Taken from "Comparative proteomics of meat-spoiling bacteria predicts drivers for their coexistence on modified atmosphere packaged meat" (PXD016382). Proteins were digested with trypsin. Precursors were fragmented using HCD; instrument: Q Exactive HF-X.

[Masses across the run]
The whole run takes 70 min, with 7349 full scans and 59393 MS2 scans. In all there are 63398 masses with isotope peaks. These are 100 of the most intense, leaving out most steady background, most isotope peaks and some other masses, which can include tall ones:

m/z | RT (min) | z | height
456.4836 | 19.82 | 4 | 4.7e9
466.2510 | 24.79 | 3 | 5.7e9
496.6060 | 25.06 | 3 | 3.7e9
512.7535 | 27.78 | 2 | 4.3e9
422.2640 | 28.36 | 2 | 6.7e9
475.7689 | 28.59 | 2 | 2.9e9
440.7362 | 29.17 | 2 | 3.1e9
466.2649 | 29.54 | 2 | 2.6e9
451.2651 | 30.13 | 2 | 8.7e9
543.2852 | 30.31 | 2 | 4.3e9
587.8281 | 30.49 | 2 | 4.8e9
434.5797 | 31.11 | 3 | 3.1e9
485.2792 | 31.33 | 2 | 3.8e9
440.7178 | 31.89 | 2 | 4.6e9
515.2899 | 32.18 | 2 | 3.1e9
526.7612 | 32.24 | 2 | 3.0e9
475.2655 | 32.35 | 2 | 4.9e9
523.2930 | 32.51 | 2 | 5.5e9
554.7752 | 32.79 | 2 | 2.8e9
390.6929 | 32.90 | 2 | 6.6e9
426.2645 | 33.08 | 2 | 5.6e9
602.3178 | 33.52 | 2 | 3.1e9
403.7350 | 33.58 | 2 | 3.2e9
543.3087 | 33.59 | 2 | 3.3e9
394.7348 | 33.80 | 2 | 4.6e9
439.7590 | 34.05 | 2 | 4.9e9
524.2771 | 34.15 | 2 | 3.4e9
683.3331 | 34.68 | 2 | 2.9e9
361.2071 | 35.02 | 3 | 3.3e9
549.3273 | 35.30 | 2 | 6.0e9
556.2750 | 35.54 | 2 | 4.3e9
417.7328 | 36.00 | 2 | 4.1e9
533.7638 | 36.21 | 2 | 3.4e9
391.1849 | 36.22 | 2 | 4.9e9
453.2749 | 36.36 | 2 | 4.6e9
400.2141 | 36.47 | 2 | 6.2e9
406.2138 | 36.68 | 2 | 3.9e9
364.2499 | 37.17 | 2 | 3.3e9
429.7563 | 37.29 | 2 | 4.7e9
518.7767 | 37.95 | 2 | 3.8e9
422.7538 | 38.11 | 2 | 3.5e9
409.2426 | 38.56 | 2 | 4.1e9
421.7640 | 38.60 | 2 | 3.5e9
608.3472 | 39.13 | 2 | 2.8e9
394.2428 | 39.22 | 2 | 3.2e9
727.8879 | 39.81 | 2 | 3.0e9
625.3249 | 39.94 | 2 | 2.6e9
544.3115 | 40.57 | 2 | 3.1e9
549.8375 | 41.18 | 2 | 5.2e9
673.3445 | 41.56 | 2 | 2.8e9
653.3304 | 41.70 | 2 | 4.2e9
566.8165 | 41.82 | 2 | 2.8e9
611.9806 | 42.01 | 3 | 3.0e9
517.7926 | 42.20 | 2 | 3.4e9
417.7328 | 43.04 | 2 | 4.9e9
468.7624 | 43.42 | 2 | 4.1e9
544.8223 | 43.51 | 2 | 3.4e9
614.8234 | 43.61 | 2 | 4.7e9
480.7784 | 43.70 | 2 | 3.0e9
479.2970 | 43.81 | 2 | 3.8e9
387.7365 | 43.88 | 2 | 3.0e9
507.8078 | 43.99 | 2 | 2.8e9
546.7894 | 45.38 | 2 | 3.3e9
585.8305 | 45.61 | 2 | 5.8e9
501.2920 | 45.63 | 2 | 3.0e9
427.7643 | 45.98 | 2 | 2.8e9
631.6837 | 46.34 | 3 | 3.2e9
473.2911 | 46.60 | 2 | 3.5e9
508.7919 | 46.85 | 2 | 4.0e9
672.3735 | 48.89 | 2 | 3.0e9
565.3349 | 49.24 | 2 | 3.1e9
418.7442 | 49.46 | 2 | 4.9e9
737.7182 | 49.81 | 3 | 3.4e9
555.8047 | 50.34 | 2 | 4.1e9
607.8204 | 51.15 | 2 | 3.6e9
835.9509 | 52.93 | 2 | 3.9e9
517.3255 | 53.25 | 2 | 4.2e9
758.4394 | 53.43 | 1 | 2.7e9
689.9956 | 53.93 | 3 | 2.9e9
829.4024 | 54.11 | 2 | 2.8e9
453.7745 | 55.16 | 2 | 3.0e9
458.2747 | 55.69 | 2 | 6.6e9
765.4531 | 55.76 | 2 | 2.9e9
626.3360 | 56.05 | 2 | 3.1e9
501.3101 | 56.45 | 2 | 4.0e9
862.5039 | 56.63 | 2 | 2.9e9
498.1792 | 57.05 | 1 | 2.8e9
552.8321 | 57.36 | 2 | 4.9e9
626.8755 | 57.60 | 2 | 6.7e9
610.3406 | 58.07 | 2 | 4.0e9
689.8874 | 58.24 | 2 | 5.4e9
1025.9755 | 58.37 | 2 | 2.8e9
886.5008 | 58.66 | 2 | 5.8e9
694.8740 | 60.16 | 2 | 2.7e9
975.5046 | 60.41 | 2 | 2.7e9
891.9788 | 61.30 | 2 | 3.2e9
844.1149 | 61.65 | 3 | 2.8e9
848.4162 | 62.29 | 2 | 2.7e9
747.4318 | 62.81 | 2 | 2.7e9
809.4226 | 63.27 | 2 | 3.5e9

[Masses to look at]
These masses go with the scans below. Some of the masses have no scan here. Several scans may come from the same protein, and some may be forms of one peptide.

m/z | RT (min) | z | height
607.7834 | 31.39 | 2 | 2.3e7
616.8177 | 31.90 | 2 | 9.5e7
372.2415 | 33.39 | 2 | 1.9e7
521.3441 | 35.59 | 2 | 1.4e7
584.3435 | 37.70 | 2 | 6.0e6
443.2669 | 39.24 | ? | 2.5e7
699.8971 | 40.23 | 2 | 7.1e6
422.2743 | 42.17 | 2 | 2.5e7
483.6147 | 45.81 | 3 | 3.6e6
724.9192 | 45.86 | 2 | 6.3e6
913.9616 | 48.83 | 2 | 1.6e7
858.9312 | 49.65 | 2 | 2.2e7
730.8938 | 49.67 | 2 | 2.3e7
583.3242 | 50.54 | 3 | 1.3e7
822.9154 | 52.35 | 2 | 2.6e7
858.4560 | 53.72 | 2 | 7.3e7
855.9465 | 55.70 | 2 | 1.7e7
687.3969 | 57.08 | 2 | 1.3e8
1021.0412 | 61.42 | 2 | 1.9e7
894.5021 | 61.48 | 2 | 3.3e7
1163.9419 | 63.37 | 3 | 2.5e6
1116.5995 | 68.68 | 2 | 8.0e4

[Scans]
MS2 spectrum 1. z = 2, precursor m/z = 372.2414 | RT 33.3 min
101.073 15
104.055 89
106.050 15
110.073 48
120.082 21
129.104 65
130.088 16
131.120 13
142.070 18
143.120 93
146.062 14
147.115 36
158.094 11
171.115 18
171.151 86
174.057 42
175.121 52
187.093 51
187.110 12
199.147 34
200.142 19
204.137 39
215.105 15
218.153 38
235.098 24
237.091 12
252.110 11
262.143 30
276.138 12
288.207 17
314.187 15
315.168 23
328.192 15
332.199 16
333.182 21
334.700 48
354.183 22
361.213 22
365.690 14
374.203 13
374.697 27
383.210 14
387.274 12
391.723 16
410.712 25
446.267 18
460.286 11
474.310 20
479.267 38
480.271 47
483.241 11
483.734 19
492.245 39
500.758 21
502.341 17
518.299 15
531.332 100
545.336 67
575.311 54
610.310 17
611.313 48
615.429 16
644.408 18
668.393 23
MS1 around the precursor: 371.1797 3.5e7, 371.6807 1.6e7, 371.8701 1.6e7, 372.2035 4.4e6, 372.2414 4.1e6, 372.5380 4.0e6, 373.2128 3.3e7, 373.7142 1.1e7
Marked peaks: [(171.151, "a2"), (545.336, "y5"), (129.104, "y1-H2O"), (218.153, "y2"), (147.115, "y1"), (199.147, "b2"), (315.168, "y3-H2O"), (333.182, "y3"), (200.142, "y2-H2O"), (644.408, "y6"), (446.267, "y4"), (130.088, "y1-NH3")]
Candidate sequences:
1. VVVIDAK: confident

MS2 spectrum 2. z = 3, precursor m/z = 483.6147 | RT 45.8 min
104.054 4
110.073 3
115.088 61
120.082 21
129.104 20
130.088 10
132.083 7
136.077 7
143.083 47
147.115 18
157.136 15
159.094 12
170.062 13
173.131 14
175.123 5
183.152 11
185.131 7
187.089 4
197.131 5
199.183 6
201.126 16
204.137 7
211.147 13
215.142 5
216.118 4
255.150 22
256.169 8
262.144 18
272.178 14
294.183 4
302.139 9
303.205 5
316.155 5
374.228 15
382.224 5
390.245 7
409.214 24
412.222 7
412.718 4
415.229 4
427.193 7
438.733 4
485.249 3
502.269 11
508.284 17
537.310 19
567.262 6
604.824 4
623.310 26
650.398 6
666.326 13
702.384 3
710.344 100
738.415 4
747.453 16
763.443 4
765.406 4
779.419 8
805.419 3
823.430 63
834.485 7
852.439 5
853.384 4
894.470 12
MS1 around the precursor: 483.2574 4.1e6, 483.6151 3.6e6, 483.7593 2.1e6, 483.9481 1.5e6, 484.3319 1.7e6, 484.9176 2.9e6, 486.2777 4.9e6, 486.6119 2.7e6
Marked peaks: [(120.082, "imm. F"), (129.104, "y1-H2O"), (537.310, "y5"), (147.115, "y1"), (747.453, "y7"), (374.228, "y7^2+"), (502.269, "b5"), (130.088, "y1-NH3"), (834.485, "y8"), (204.137, "y2"), (650.398, "y6"), (303.205, "y3"), (702.384, "b7")]
Candidate sequences:
1. SKANTLSPIFSVGK: confident

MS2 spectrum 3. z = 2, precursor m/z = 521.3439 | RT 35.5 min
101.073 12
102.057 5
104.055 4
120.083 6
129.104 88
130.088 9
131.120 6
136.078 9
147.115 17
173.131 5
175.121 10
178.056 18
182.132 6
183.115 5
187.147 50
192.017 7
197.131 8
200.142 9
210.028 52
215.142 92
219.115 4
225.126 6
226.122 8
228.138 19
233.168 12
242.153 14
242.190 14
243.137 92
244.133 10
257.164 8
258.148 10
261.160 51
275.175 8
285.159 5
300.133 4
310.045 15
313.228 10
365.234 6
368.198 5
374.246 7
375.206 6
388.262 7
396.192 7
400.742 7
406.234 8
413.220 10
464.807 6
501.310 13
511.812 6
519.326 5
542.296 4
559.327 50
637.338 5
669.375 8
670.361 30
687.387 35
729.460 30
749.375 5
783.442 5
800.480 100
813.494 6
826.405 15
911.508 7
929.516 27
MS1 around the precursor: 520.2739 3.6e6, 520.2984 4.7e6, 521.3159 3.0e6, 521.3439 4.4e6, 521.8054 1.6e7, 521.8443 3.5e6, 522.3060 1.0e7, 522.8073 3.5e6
Marked peaks: [(129.104, "y1-H2O"), (729.460, "y7"), (147.115, "y1"), (242.190, "b2"), (501.310, "y5-H2O"), (313.228, "b3"), (130.088, "y1-NH3"), (406.234, "y4"), (365.234, "y7^2+"), (519.326, "y5")]
Candidate sequences:
1. IKAPIITTGK: probable
Looks chimeric with: IEIQGNLQK/2 at m/z 521.81, with b2 243.137, y2 275.175, y3 388.262, y5 559.327, y6 687.387, y8 929.516

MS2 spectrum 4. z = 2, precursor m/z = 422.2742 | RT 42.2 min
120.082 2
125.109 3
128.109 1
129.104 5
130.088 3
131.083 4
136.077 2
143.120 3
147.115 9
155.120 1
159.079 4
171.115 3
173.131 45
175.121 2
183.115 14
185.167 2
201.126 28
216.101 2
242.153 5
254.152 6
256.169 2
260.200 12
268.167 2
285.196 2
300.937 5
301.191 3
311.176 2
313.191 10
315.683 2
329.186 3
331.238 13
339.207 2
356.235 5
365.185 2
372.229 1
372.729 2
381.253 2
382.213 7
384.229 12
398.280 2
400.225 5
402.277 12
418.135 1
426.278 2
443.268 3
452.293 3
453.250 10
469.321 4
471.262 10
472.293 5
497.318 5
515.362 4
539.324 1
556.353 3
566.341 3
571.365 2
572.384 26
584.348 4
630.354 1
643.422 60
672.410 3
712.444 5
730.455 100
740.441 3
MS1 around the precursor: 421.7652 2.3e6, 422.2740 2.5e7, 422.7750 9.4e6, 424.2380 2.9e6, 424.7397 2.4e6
Marked peaks: [(730.455, "y8"), (643.422, "y7"), (173.131, "a2"), (201.126, "b2"), (572.384, "y6"), (183.115, "b2-H2O"), (331.238, "y3"), (402.277, "y4"), (260.200, "y2"), (313.191, "internal AGLA"), (147.115, "y1"), (254.152, "b3-H2O"), (712.444, "y8-H2O"), (129.104, "y1-H2O"), (242.153, "internal AGL"), (515.362, "y5"), (584.348, "b7"), (131.083, "internal SA-CO"), (159.079, "internal SA"), (301.191, "a4"), (566.341, "b7-H2O"), (556.353, "a7"), (171.115, "internal GL"), (130.088, "y1-NH3"), (143.120, "internal GL-CO"), (329.186, "b4"), (311.176, "b4-H2O"), (256.169, "internal LAA"), (216.101, "internal SAG")]
Candidate sequences:
1. ISAGLAALK: confident

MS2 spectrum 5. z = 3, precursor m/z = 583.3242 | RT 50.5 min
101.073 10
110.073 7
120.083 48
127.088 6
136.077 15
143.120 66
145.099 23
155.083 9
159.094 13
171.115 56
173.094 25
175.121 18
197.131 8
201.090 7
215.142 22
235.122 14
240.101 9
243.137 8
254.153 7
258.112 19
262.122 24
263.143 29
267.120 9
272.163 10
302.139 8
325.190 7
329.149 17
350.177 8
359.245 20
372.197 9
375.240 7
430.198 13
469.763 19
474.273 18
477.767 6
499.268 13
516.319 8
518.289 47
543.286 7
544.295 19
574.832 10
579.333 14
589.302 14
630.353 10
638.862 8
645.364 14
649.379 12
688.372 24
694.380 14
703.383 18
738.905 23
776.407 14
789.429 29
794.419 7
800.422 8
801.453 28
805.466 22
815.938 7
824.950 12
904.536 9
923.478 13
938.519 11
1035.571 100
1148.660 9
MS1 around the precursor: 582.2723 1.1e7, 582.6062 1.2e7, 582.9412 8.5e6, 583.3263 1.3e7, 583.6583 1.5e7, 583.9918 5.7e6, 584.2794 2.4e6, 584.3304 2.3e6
Marked peaks: [(1035.571, "y9"), (143.120, "a2"), (171.115, "b2"), (518.289, "y9^2+"), (789.429, "y14^2+"), (801.453, "y7"), (173.094, "internal AT"), (688.372, "y6"), (145.099, "internal AT-CO"), (738.905, "y13^2+"), (359.245, "y3"), (469.763, "y8^2+"), (258.112, "internal EQ"), (474.273, "y4"), (175.121, "y1"), (703.383, "y12^2+"), (329.149, "internal AEQ"), (235.122, "internal PH"), (694.380, "y12-H2O^2+"), (589.302, "y5"), (430.198, "internal TAEQ"), (824.950, "y15^2+"), (938.519, "y8"), (630.353, "y11-NH3^2+"), (101.073, "imm. Q"), (574.832, "y10^2+"), (272.163, "b3"), (240.101, "internal EQ-H2O"), (1148.660, "y10"), (155.083, "internal AT-H2O"), (638.862, "y11^2+"), (302.139, "internal TAE"), (325.190, "b4-H2O"), (201.090, "internal AE"), (254.153, "b3-H2O"), (110.073, "imm. H"), (815.938, "y15-H2O^2+")]
Candidate sequences:
1. VATAEQLPHLVDDAIR: confident
Looks chimeric with: ELFMELQQK/2 at m/z 583.30, with b2 243.137, y4 516.319, y5 645.364, y6 776.407, y7 923.478

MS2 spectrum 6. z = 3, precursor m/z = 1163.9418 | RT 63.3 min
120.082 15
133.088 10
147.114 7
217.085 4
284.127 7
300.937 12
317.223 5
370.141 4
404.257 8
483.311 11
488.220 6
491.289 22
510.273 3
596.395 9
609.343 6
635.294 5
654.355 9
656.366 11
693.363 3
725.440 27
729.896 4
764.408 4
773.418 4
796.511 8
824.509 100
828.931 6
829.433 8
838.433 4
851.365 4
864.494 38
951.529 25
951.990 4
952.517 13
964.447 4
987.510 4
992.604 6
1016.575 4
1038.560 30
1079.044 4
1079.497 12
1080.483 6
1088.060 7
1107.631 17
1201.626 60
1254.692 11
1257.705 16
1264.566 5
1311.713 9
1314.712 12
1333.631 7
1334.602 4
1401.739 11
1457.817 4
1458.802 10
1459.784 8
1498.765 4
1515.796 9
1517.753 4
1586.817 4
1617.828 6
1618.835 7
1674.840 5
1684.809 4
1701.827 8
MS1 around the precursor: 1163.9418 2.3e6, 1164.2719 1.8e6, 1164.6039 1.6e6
Marked peaks: [(824.509, "b8"), (1201.626, "y11"), (864.494, "y8"), (1038.560, "y10"), (725.440, "b7"), (951.529, "y9"), (491.289, "y5"), (1107.631, "b11"), (120.082, "imm. F"), (1314.712, "y12"), (1254.692, "b12"), (1401.739, "y13"), (656.366, "b13^2+"), (483.311, "b5"), (1458.802, "b14"), (1515.796, "y14"), (654.355, "y6"), (596.395, "b6"), (1311.713, "b13"), (796.511, "a8"), (404.257, "y4"), (829.433, "b16-NH3^2+"), (1088.060, "b21^2+"), (147.114, "y1"), (284.127, "internal PAD"), (992.604, "b10"), (828.931, "b16-H2O^2+"), (488.220, "internal PADFG"), (635.294, "internal PADFGF"), (317.223, "y3"), (1079.044, "b21-H2O^2+"), (1684.809, "y16-NH3"), (1586.817, "y15"), (764.408, "b15-H2O^2+"), (217.085, "internal SE"), (1498.765, "y14-NH3"), (987.510, "b19^2+"), (773.418, "b15^2+"), (951.990, "b18^2+"), (729.896, "b14^2+")]
Candidate sequences:
1. RGVAVLEVPADFGFSEIDANSIYSSPLYSSGLK picked at isotope +1: confident

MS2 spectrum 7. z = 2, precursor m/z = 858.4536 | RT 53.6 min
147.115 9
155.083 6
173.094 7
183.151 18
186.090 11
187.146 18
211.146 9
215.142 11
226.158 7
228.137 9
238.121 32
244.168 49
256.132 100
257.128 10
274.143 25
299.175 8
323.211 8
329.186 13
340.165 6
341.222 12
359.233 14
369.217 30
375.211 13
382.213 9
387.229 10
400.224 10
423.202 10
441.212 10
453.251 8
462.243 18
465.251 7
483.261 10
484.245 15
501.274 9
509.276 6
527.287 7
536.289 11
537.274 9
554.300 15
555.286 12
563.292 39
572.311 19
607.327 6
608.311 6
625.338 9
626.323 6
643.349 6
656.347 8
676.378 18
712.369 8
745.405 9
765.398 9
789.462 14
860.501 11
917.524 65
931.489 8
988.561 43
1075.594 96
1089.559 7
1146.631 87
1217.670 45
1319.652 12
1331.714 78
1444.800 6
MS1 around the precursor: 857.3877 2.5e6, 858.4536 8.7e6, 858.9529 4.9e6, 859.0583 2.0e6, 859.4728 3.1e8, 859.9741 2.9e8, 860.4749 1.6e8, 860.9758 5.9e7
Marked peaks: [(1319.652, "y11"), (745.405, "y6"), (147.115, "y1"), (765.398, "y13^2+"), (931.489, "y7"), (1089.559, "y9")]
Candidate sequences:
1. VSPITESAWWQANVK: probable

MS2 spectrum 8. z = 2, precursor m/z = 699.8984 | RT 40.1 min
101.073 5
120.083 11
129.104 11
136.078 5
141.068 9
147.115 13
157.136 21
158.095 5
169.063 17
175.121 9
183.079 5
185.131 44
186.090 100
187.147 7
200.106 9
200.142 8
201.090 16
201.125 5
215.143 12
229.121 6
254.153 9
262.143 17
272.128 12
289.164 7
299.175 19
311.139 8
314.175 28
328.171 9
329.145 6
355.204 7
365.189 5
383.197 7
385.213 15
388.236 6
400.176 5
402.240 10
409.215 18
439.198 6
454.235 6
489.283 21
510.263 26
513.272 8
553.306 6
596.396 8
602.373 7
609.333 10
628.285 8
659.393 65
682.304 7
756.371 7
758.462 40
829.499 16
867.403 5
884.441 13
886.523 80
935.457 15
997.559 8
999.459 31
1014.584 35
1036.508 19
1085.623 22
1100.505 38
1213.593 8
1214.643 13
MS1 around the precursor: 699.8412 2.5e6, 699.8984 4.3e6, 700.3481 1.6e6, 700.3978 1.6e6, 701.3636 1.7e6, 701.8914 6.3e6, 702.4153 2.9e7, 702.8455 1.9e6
Marked peaks: [(186.090, "internal QG"), (886.523, "y9"), (659.393, "y6"), (185.131, "b2"), (758.462, "y7"), (1014.584, "y10"), (314.175, "b3"), (1085.623, "y11"), (489.283, "y4"), (157.136, "a2"), (201.090, "internal AE"), (829.499, "y8"), (385.213, "b4"), (272.128, "internal AEA"), (215.143, "internal LT"), (200.106, "internal AQ"), (175.121, "y1"), (513.272, "b5"), (997.559, "y10-NH3"), (602.373, "y5"), (187.147, "internal LT-CO"), (289.164, "y2"), (388.236, "y3"), (101.073, "imm. Q"), (201.125, "internal TV"), (183.079, "internal AE-H2O"), (158.095, "y1-NH3")]
Candidate sequences:
1. IAEAQGAVGLTVNR: confident

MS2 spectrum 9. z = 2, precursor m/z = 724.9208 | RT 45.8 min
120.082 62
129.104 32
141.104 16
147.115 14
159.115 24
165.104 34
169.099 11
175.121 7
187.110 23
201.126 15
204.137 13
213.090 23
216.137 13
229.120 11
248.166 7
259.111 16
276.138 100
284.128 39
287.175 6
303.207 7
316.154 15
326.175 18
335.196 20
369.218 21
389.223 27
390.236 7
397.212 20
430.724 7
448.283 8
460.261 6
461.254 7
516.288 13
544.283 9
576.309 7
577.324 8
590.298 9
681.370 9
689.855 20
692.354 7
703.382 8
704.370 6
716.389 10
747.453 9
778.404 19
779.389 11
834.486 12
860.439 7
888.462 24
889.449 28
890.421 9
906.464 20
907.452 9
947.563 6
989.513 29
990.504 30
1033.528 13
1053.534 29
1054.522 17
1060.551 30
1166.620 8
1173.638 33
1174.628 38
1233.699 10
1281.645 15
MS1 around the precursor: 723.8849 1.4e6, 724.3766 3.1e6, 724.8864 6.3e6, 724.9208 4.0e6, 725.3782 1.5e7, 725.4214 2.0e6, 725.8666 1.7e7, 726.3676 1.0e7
Same neutral mass as scan 2, in a different charge state and at about the same time. The peaks in common include that scan's y1, y2, y3, y7 and y8.
Marked peaks: [(120.082, "imm. F"), (129.104, "y1-H2O"), (187.110, "y2-NH3"), (147.115, "y1"), (216.137, "b2"), (204.137, "y2"), (834.486, "y8"), (1233.699, "y12"), (747.453, "y7"), (390.236, "y4"), (303.207, "y3"), (287.175, "b3"), (947.563, "y9")]
Candidate sequences:
1. SKANTLSPIFSVGK: confident
Looks chimeric with: APDLFQSNEISTK/2 at m/z 725.38, with b2 169.099, y2 248.166, b3 284.128, y3 335.196, b4 397.212, y4 448.283, b5 544.283, y5 577.324, y7 778.404, y8 906.464, y9 1053.534, y10 1166.620, y11 1281.645

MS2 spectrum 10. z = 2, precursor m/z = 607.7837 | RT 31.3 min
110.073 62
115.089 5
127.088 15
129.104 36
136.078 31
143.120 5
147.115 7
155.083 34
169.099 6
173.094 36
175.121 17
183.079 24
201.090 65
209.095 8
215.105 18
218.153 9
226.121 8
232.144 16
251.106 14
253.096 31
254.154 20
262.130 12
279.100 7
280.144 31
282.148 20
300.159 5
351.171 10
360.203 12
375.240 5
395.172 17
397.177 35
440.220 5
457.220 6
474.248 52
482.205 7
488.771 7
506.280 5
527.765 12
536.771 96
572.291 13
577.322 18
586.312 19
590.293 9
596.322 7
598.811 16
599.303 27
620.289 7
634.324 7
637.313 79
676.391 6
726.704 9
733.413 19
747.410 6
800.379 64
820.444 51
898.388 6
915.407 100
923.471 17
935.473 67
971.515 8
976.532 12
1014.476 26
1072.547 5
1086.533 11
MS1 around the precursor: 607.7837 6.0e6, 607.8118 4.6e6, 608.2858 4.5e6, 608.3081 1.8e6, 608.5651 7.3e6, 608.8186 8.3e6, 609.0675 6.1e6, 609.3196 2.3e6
Marked peaks: [(915.407, "y7"), (637.313, "y5"), (201.090, "b2"), (800.379, "y6"), (474.248, "y4"), (173.094, "a2"), (397.177, "b4-H2O"), (136.078, "imm. Y"), (1014.476, "y8"), (183.079, "b2-H2O"), (282.148, "b3-H2O"), (215.105, "internal VD"), (175.121, "y1"), (232.144, "y2"), (251.106, "internal DY-CO"), (360.203, "y3"), (620.289, "y5-NH3"), (279.100, "internal DY"), (898.388, "y7-NH3"), (457.220, "y4-NH3"), (300.159, "b3")]
Candidate sequences:
1. EAVDYYNQGR: confident
Looks chimeric with: AAHDSGVAMISR/2 at m/z 607.81, with b3 280.144, y3 375.240, b4 395.172, b5 482.205, y4 506.280, y5 577.322, y6 676.391, y7 733.413, y8 820.444, y9 935.473

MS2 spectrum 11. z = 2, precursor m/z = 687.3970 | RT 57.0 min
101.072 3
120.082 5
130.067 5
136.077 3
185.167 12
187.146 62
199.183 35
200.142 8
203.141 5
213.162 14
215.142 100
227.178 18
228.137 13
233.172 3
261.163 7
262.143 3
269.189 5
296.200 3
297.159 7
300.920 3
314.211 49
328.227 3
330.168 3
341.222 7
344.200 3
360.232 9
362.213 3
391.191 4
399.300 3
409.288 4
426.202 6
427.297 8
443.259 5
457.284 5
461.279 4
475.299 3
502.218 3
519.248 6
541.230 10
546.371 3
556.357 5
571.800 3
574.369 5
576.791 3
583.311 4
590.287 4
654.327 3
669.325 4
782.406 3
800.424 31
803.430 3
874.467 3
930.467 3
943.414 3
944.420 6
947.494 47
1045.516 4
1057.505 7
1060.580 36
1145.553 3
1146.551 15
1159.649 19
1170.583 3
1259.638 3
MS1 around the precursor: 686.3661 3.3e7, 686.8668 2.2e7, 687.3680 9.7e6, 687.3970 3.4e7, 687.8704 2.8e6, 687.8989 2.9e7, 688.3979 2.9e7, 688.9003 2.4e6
Marked peaks: [(215.142, "b2"), (187.146, "a2"), (314.211, "b3"), (947.494, "y8"), (1060.580, "y9"), (800.424, "y7"), (1159.649, "y10"), (213.162, "internal LV"), (185.167, "internal LV-CO"), (541.230, "internal PAQED"), (360.232, "internal VLF"), (427.297, "b4"), (261.163, "internal LF"), (297.159, "internal PAQ"), (426.202, "internal PAQE"), (519.248, "y4"), (556.357, "b5-H2O"), (120.082, "imm. F"), (574.369, "b5"), (669.325, "y6-H2O"), (409.288, "b4-H2O"), (391.191, "y3"), (590.287, "y5"), (502.218, "y4-NH3"), (930.467, "y8-NH3"), (262.143, "y2"), (296.200, "b3-H2O"), (101.072, "imm. Q"), (399.300, "a4"), (546.371, "a5")]
Candidate sequences:
1. TLVLFLPAQEDK: confident
Looks chimeric with: ILTDFQAHGWLA/2 at m/z 686.36, with y2 203.141, b2 227.178, b3 328.227, b4 443.259, y7 782.406, y10 1145.553

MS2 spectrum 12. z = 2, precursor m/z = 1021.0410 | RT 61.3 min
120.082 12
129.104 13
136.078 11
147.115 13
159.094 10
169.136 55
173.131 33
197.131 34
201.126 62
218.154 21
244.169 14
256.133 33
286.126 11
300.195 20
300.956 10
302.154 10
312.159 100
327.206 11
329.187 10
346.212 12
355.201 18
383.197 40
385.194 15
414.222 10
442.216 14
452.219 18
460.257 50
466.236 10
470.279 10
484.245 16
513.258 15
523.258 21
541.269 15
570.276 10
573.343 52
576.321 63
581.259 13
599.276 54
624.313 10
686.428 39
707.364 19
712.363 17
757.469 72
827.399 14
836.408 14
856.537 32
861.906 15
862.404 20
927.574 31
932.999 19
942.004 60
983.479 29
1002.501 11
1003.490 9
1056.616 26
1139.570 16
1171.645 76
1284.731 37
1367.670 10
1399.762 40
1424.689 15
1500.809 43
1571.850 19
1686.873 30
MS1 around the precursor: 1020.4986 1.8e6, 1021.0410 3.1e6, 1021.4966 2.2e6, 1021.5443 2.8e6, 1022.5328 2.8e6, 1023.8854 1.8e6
Marked peaks: [(312.159, "internal PVD"), (1171.645, "y11"), (757.469, "y7"), (201.126, "y2-NH3"), (942.004, "y18^2+"), (169.136, "internal PV-CO"), (599.276, "internal PVDATD"), (573.343, "y5"), (460.257, "y4"), (1500.809, "y14"), (383.197, "internal APVD"), (1399.762, "y13"), (686.428, "y6"), (1284.731, "y12"), (197.131, "internal PV"), (256.133, "b3"), (856.537, "y8"), (927.574, "y9"), (1686.873, "y16"), (1056.616, "y10"), (523.258, "b6-H2O"), (218.154, "y2"), (1571.850, "y15"), (932.999, "y18-H2O^2+"), (452.219, "b5-H2O"), (355.201, "b4"), (484.245, "internal PVDAT"), (541.269, "b6"), (147.115, "y1"), (129.104, "y1-H2O"), (346.212, "y3"), (327.206, "a4"), (329.187, "y3-NH3")]
Candidate sequences:
1. SAPVDATDIDEAVALLNQAK: confident
Looks chimeric with: TVVWNGPM[+15.9949]GVFEMPNFAK/2 at m/z 1020.50, with b3 300.195, y5 576.321, y6 707.364, y7 836.408, y8 983.479, y10 1139.570

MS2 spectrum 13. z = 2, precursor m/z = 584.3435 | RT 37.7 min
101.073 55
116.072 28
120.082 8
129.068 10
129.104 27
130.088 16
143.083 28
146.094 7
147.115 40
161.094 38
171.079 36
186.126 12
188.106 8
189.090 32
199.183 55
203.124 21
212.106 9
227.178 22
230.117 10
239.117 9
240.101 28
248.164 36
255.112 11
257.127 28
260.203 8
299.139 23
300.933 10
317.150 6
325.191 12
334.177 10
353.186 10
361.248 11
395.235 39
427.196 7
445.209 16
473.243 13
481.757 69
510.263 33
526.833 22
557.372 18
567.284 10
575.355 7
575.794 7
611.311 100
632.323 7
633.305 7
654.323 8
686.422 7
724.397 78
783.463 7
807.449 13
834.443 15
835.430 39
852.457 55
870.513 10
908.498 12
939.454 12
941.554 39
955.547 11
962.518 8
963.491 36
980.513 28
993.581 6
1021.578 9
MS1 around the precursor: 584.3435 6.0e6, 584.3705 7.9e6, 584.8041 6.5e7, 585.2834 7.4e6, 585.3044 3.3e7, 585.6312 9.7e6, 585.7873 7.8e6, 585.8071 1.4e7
Marked peaks: [(147.115, "y1"), (129.104, "y1-H2O"), (526.833, "y9^2+"), (130.088, "y1-NH3"), (807.449, "b7"), (908.498, "b8"), (361.248, "y3"), (255.112, "b2-NH3"), (1021.578, "b9"), (260.203, "y2"), (686.422, "y6"), (993.581, "a9")]
Candidate sequences:
1. DRPIPVETLK: possible
Looks chimeric with: STQQITDFTK/2 at m/z 584.81, with b2 189.090, y2 248.164, b3 317.150, y3 395.235, b4 445.209, y4 510.263, y5 611.311, y6 724.397, y7 852.457, y8 980.513

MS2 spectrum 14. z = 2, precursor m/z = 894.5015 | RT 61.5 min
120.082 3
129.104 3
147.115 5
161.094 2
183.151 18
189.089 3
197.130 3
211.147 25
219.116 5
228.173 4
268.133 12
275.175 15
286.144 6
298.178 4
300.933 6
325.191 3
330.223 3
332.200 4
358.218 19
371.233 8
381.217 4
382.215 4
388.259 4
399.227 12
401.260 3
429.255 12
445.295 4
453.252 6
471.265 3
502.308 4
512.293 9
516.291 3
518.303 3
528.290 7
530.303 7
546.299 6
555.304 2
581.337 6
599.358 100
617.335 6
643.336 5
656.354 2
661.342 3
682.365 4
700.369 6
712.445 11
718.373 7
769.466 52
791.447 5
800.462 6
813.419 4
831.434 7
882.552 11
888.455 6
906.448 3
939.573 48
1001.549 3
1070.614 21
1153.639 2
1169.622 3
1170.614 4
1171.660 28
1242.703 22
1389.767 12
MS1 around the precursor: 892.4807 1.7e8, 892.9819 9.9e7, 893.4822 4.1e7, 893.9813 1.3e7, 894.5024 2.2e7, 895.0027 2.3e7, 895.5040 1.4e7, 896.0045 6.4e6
Marked peaks: [(599.358, "y7"), (769.466, "y9"), (939.573, "y11"), (1171.660, "y13"), (211.147, "internal PL"), (1242.703, "y14"), (1070.614, "y12"), (358.218, "internal PLF"), (183.151, "internal PL-CO"), (275.175, "y3"), (268.133, "b3-H2O"), (399.227, "b4"), (1389.767, "y15"), (429.255, "internal PLFA"), (882.552, "y10"), (712.445, "y8"), (371.233, "y4-NH3"), (530.303, "internal PLFAT"), (528.290, "b5-H2O"), (546.299, "b5"), (617.335, "b6"), (700.369, "b7-H2O"), (800.462, "y17^2+"), (286.144, "b3"), (453.252, "internal PGGIGA"), (219.116, "internal FA"), (147.115, "y1"), (791.447, "y17-H2O^2+"), (502.308, "y6"), (388.259, "y4"), (382.215, "internal PGGIG"), (298.178, "internal SPL"), (381.217, "b4-H2O"), (332.200, "internal LFA"), (661.342, "internal PLFATM"), (325.191, "internal GLPG"), (120.082, "imm. F"), (129.104, "y1-H2O"), (906.448, "b9"), (189.089, "b2"), (518.303, "a5"), (161.094, "a2")]
Candidate sequences:
1. TSPLFATMGIGLPGGIGAK: confident

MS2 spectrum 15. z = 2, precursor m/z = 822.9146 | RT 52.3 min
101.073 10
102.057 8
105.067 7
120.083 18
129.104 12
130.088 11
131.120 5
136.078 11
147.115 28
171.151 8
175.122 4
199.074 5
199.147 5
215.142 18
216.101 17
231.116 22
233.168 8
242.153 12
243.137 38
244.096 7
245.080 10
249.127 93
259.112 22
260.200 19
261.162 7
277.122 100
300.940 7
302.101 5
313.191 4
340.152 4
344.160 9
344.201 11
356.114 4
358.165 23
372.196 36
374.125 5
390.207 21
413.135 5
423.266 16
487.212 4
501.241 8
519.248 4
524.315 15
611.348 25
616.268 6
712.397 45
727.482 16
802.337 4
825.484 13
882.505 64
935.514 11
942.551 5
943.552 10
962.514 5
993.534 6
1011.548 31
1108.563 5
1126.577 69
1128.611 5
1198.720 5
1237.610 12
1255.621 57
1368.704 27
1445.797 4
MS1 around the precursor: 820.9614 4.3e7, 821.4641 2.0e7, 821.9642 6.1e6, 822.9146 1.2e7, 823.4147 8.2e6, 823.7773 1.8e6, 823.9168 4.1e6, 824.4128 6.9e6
Marked peaks: [(277.122, "b2"), (249.127, "a2"), (1126.577, "y10"), (882.505, "y8"), (1255.621, "y11"), (712.397, "y6"), (243.137, "internal LE"), (372.196, "b3-H2O"), (1011.548, "y9"), (147.115, "y1"), (1368.704, "y12"), (611.348, "y5"), (358.165, "internal LED"), (259.112, "b2-H2O"), (390.207, "b3"), (260.200, "y2"), (120.083, "imm. F"), (215.142, "internal LT"), (423.266, "y3"), (524.315, "y4"), (825.484, "y7"), (1237.610, "y11-H2O"), (129.104, "y1-H2O"), (136.078, "imm. Y"), (130.088, "y1-NH3"), (245.080, "internal ED"), (501.241, "b4-H2O"), (102.057, "a1"), (233.168, "internal FL-CO"), (261.162, "internal FL"), (616.268, "b5-H2O"), (993.534, "y9-H2O"), (374.125, "internal EDE"), (302.101, "internal DEG"), (1108.563, "y10-H2O"), (519.248, "b4"), (802.337, "b7-H2O"), (356.114, "internal EDE-H2O"), (487.212, "internal LEDE"), (340.152, "internal LED-H2O")]
Candidate sequences:
1. EFLEDEGLTSTYIK: confident

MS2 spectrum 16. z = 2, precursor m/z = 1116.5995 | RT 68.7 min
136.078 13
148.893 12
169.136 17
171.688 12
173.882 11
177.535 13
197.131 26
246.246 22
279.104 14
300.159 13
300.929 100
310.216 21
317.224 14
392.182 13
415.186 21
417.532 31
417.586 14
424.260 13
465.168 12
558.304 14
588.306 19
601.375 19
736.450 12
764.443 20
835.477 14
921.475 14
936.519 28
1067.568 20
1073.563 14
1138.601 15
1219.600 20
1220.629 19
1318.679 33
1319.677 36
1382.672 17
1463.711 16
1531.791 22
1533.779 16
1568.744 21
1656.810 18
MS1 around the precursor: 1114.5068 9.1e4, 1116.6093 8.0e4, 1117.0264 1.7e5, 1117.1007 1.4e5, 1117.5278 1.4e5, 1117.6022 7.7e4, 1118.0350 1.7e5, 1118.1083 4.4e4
Marked peaks: [(1319.677, "y11 isotope"), (1318.679, "y11"), (1531.791, "y13"), (1219.600, "y10"), (588.306, "b5"), (279.104, "b2"), (136.078, "imm. Y"), (392.182, "b3")]
Candidate sequences:
1. YDLPVINVVFTNTEYGFIK: probable

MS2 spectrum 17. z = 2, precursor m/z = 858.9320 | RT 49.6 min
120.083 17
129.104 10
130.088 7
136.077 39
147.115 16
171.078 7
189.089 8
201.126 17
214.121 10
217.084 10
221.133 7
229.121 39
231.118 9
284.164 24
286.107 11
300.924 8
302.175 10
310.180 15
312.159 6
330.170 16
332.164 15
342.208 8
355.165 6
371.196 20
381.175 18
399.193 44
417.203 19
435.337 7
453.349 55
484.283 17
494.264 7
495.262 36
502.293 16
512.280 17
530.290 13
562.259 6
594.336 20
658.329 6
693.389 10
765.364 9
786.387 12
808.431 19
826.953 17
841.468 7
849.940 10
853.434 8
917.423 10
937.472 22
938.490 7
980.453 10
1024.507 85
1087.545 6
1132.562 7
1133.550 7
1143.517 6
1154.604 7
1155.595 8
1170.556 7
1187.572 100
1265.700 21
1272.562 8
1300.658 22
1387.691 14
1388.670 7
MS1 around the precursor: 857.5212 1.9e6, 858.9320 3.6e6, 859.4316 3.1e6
Marked peaks: [(1187.572, "y10"), (1024.507, "y9"), (399.193, "b4-H2O"), (229.121, "b2"), (136.077, "imm. Y"), (495.262, "y4"), (1300.658, "y11"), (937.472, "y8"), (594.336, "y5"), (417.203, "b4"), (808.431, "y7"), (512.280, "b5-H2O"), (201.126, "a2"), (502.293, "a5"), (147.115, "y1"), (330.170, "b3"), (310.180, "y2"), (1387.691, "y12"), (530.290, "b5"), (302.175, "a3"), (217.084, "internal DT"), (129.104, "y1-H2O"), (214.121, "internal VN"), (189.089, "internal TS"), (1170.556, "y10-NH3"), (171.078, "internal TS-H2O"), (130.088, "y1-NH3"), (312.159, "b3-H2O")]
Candidate sequences:
1. LDTSLYSEDVVNAYK: confident

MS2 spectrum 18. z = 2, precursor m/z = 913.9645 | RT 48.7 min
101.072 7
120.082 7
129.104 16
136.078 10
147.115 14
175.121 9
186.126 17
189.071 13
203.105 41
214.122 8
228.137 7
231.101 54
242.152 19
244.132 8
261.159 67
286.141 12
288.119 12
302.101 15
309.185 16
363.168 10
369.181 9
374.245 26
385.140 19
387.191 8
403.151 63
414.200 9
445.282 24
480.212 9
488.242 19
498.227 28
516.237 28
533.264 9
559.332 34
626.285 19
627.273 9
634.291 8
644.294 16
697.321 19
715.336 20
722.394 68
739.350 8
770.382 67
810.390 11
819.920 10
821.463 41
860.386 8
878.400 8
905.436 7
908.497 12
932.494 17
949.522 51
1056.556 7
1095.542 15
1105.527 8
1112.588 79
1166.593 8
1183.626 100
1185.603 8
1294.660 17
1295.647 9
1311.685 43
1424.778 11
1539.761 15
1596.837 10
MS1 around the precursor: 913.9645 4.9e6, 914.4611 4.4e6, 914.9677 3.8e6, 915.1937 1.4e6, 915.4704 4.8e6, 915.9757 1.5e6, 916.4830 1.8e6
Marked peaks: [(1183.626, "y10"), (1112.588, "y9"), (722.394, "y6"), (261.159, "y2"), (403.151, "b4"), (231.101, "b2"), (949.522, "y8"), (1311.685, "y11"), (203.105, "a2"), (821.463, "y7"), (559.332, "y5"), (498.227, "b5-H2O"), (516.237, "b5"), (374.245, "y3"), (445.282, "y4"), (715.336, "b7"), (385.140, "b4-H2O"), (697.321, "b7-H2O"), (488.242, "a5"), (626.285, "b6-H2O"), (242.152, "internal LQ"), (932.494, "y8-NH3"), (1294.660, "y11-NH3"), (129.104, "y1-H2O"), (644.294, "b6"), (302.101, "internal EGD"), (147.115, "y1"), (288.119, "b3"), (286.141, "internal GDL"), (1424.778, "y12"), (136.078, "imm. Y"), (627.273, "b6-NH3"), (1166.593, "y10-NH3"), (878.400, "b8"), (244.132, "y2-NH3"), (860.386, "b8-H2O"), (1105.527, "b10"), (228.137, "internal QV"), (101.072, "imm. Q")]
Candidate sequences:
1. TEGDLQAYQVYNAINK: confident

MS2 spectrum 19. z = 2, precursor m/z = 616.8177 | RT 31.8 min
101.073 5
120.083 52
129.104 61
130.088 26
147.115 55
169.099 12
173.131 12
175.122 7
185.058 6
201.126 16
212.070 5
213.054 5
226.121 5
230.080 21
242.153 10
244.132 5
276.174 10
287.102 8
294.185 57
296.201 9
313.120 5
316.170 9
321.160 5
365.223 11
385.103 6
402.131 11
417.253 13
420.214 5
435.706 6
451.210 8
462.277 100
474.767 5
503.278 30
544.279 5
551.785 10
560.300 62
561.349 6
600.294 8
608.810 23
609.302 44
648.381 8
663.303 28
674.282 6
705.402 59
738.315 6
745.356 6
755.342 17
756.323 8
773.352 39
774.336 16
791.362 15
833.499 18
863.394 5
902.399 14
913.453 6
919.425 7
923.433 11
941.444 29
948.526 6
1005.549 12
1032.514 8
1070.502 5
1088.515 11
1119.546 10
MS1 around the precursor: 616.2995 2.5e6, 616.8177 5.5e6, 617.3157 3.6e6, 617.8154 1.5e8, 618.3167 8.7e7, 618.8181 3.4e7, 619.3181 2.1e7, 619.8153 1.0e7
Marked peaks: [(129.104, "y1-H2O"), (147.115, "y1"), (773.352, "y8-H2O"), (663.303, "y7"), (130.088, "y1-NH3"), (201.126, "b2"), (774.336, "y8-NH3"), (791.362, "y8"), (902.399, "y9-NH3"), (173.131, "a2"), (1119.546, "y11"), (296.201, "b3-H2O"), (451.210, "y9-H2O^2+"), (1032.514, "y10"), (919.425, "y9"), (420.214, "y4"), (101.073, "imm. Q")]
Candidate sequences:
1. ISLQQGADDSAK: confident

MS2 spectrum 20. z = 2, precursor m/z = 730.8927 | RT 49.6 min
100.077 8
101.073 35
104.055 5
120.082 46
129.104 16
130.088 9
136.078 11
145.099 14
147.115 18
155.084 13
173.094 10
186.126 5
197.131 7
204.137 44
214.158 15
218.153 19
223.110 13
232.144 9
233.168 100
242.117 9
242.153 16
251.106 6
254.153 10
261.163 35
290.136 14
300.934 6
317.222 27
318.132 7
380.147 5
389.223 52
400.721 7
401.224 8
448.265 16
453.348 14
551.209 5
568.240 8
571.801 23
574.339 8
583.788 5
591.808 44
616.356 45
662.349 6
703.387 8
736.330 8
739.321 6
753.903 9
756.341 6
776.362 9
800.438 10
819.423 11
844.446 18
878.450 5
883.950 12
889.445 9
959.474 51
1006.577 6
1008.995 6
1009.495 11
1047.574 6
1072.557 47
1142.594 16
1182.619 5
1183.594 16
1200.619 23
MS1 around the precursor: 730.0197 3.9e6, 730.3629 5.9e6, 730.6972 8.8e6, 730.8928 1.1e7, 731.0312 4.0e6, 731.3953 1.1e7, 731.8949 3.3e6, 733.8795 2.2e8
Marked peaks: [(233.168, "a2"), (389.223, "b3"), (959.474, "y9"), (1072.557, "y10"), (120.082, "imm. F"), (616.356, "y6"), (204.137, "y2"), (591.808, "y11-H2O^2+"), (261.163, "b2"), (101.073, "imm. Q"), (317.222, "y3"), (1200.619, "y11"), (147.115, "y1"), (844.446, "y8"), (1183.594, "y11-NH3"), (448.265, "y4"), (129.104, "y1-H2O"), (242.153, "internal IQ"), (214.158, "internal IQ-CO"), (130.088, "y1-NH3"), (186.126, "y2-H2O"), (1182.619, "y11-H2O"), (104.055, "imm. M")]
Candidate sequences:
1. FIQIDNNPAMLGK: confident

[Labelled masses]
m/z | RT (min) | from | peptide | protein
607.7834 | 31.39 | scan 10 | EAVDYYNQGR | Pyruvate oxidase (A0ABM9V149)
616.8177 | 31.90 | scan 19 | ISLQQGADDSAK | yhbY
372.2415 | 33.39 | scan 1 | VVVIDAK | Pyruvate oxidase (A0ABM9V149)
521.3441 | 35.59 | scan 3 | IKAPIITTGK | Pyruvate oxidase (A0ABM9V149)
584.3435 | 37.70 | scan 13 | DRPIPVETLK (uncertain) | Pyruvate oxidase (A0ABM9V149), if the peptide is right
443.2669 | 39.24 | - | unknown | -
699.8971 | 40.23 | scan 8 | IAEAQGAVGLTVNR | Pyruvate oxidase (A0ABM9V149)
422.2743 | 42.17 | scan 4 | ISAGLAALK | Pyruvate oxidase (A0ABM9V149)
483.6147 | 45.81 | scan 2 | SKANTLSPIFSVGK | yhbY
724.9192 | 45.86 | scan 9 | SKANTLSPIFSVGK | yhbY
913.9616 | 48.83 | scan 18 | TEGDLQAYQVYNAINK | Pyruvate oxidase (A0ABM9V149)
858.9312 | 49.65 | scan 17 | LDTSLYSEDVVNAYK | Pyruvate oxidase (A0ABM9V149)
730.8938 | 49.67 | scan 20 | FIQIDNNPAMLGK | Pyruvate oxidase (A0ABM9V149)
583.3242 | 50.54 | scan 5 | VATAEQLPHLVDDAIR | Pyruvate oxidase (A0ABM9V149)
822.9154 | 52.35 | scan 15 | EFLEDEGLTSTYIK | Pyruvate oxidase (A0ABM9V149)
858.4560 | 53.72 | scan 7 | VSPITESAWWQANVK | Pyruvate oxidase (A0ABM9V149)
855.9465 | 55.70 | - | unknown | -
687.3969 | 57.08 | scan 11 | TLVLFLPAQEDK | yhbY
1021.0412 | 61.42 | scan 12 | SAPVDATDIDEAVALLNQAK | Pyruvate oxidase (A0ABM9V149)
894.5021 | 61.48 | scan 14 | TSPLFATMGIGLPGGIGAK | Pyruvate oxidase (A0ABM9V149)
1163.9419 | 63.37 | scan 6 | RGVAVLEVPADFGFSEIDANSIYSSPLYSSGLK picked at isotope +1 | Pyruvate oxidase (A0ABM9V149)
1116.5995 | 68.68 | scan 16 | YDLPVINVVFTNTEYGFIK | Pyruvate oxidase (A0ABM9V149)

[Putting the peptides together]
- Scans 1, 3, 4, 5, 6, 7, 8, 10, 12, 14, 15, 16, 17, 18 and 20: 15 peptides of Pyruvate oxidase (C122C_0656, A0ABM9V149). These scans cover residues 6-14, 135-150, 156-188, 194-213, 237-246, 302-314, 337-351, 367-382, 415-433, 463-481, 504-517, 527-543, 557-571 and 584-597 of its 606 residues. Scan 13 may belong here too.
- Scans 2, 9, 11 and 19: 3 peptides of FIG004454: RNA binding protein (yhbY, A0A9Q3XTK9). These scans cover residues 14-27, 50-61 and 82-93 of its 104 residues.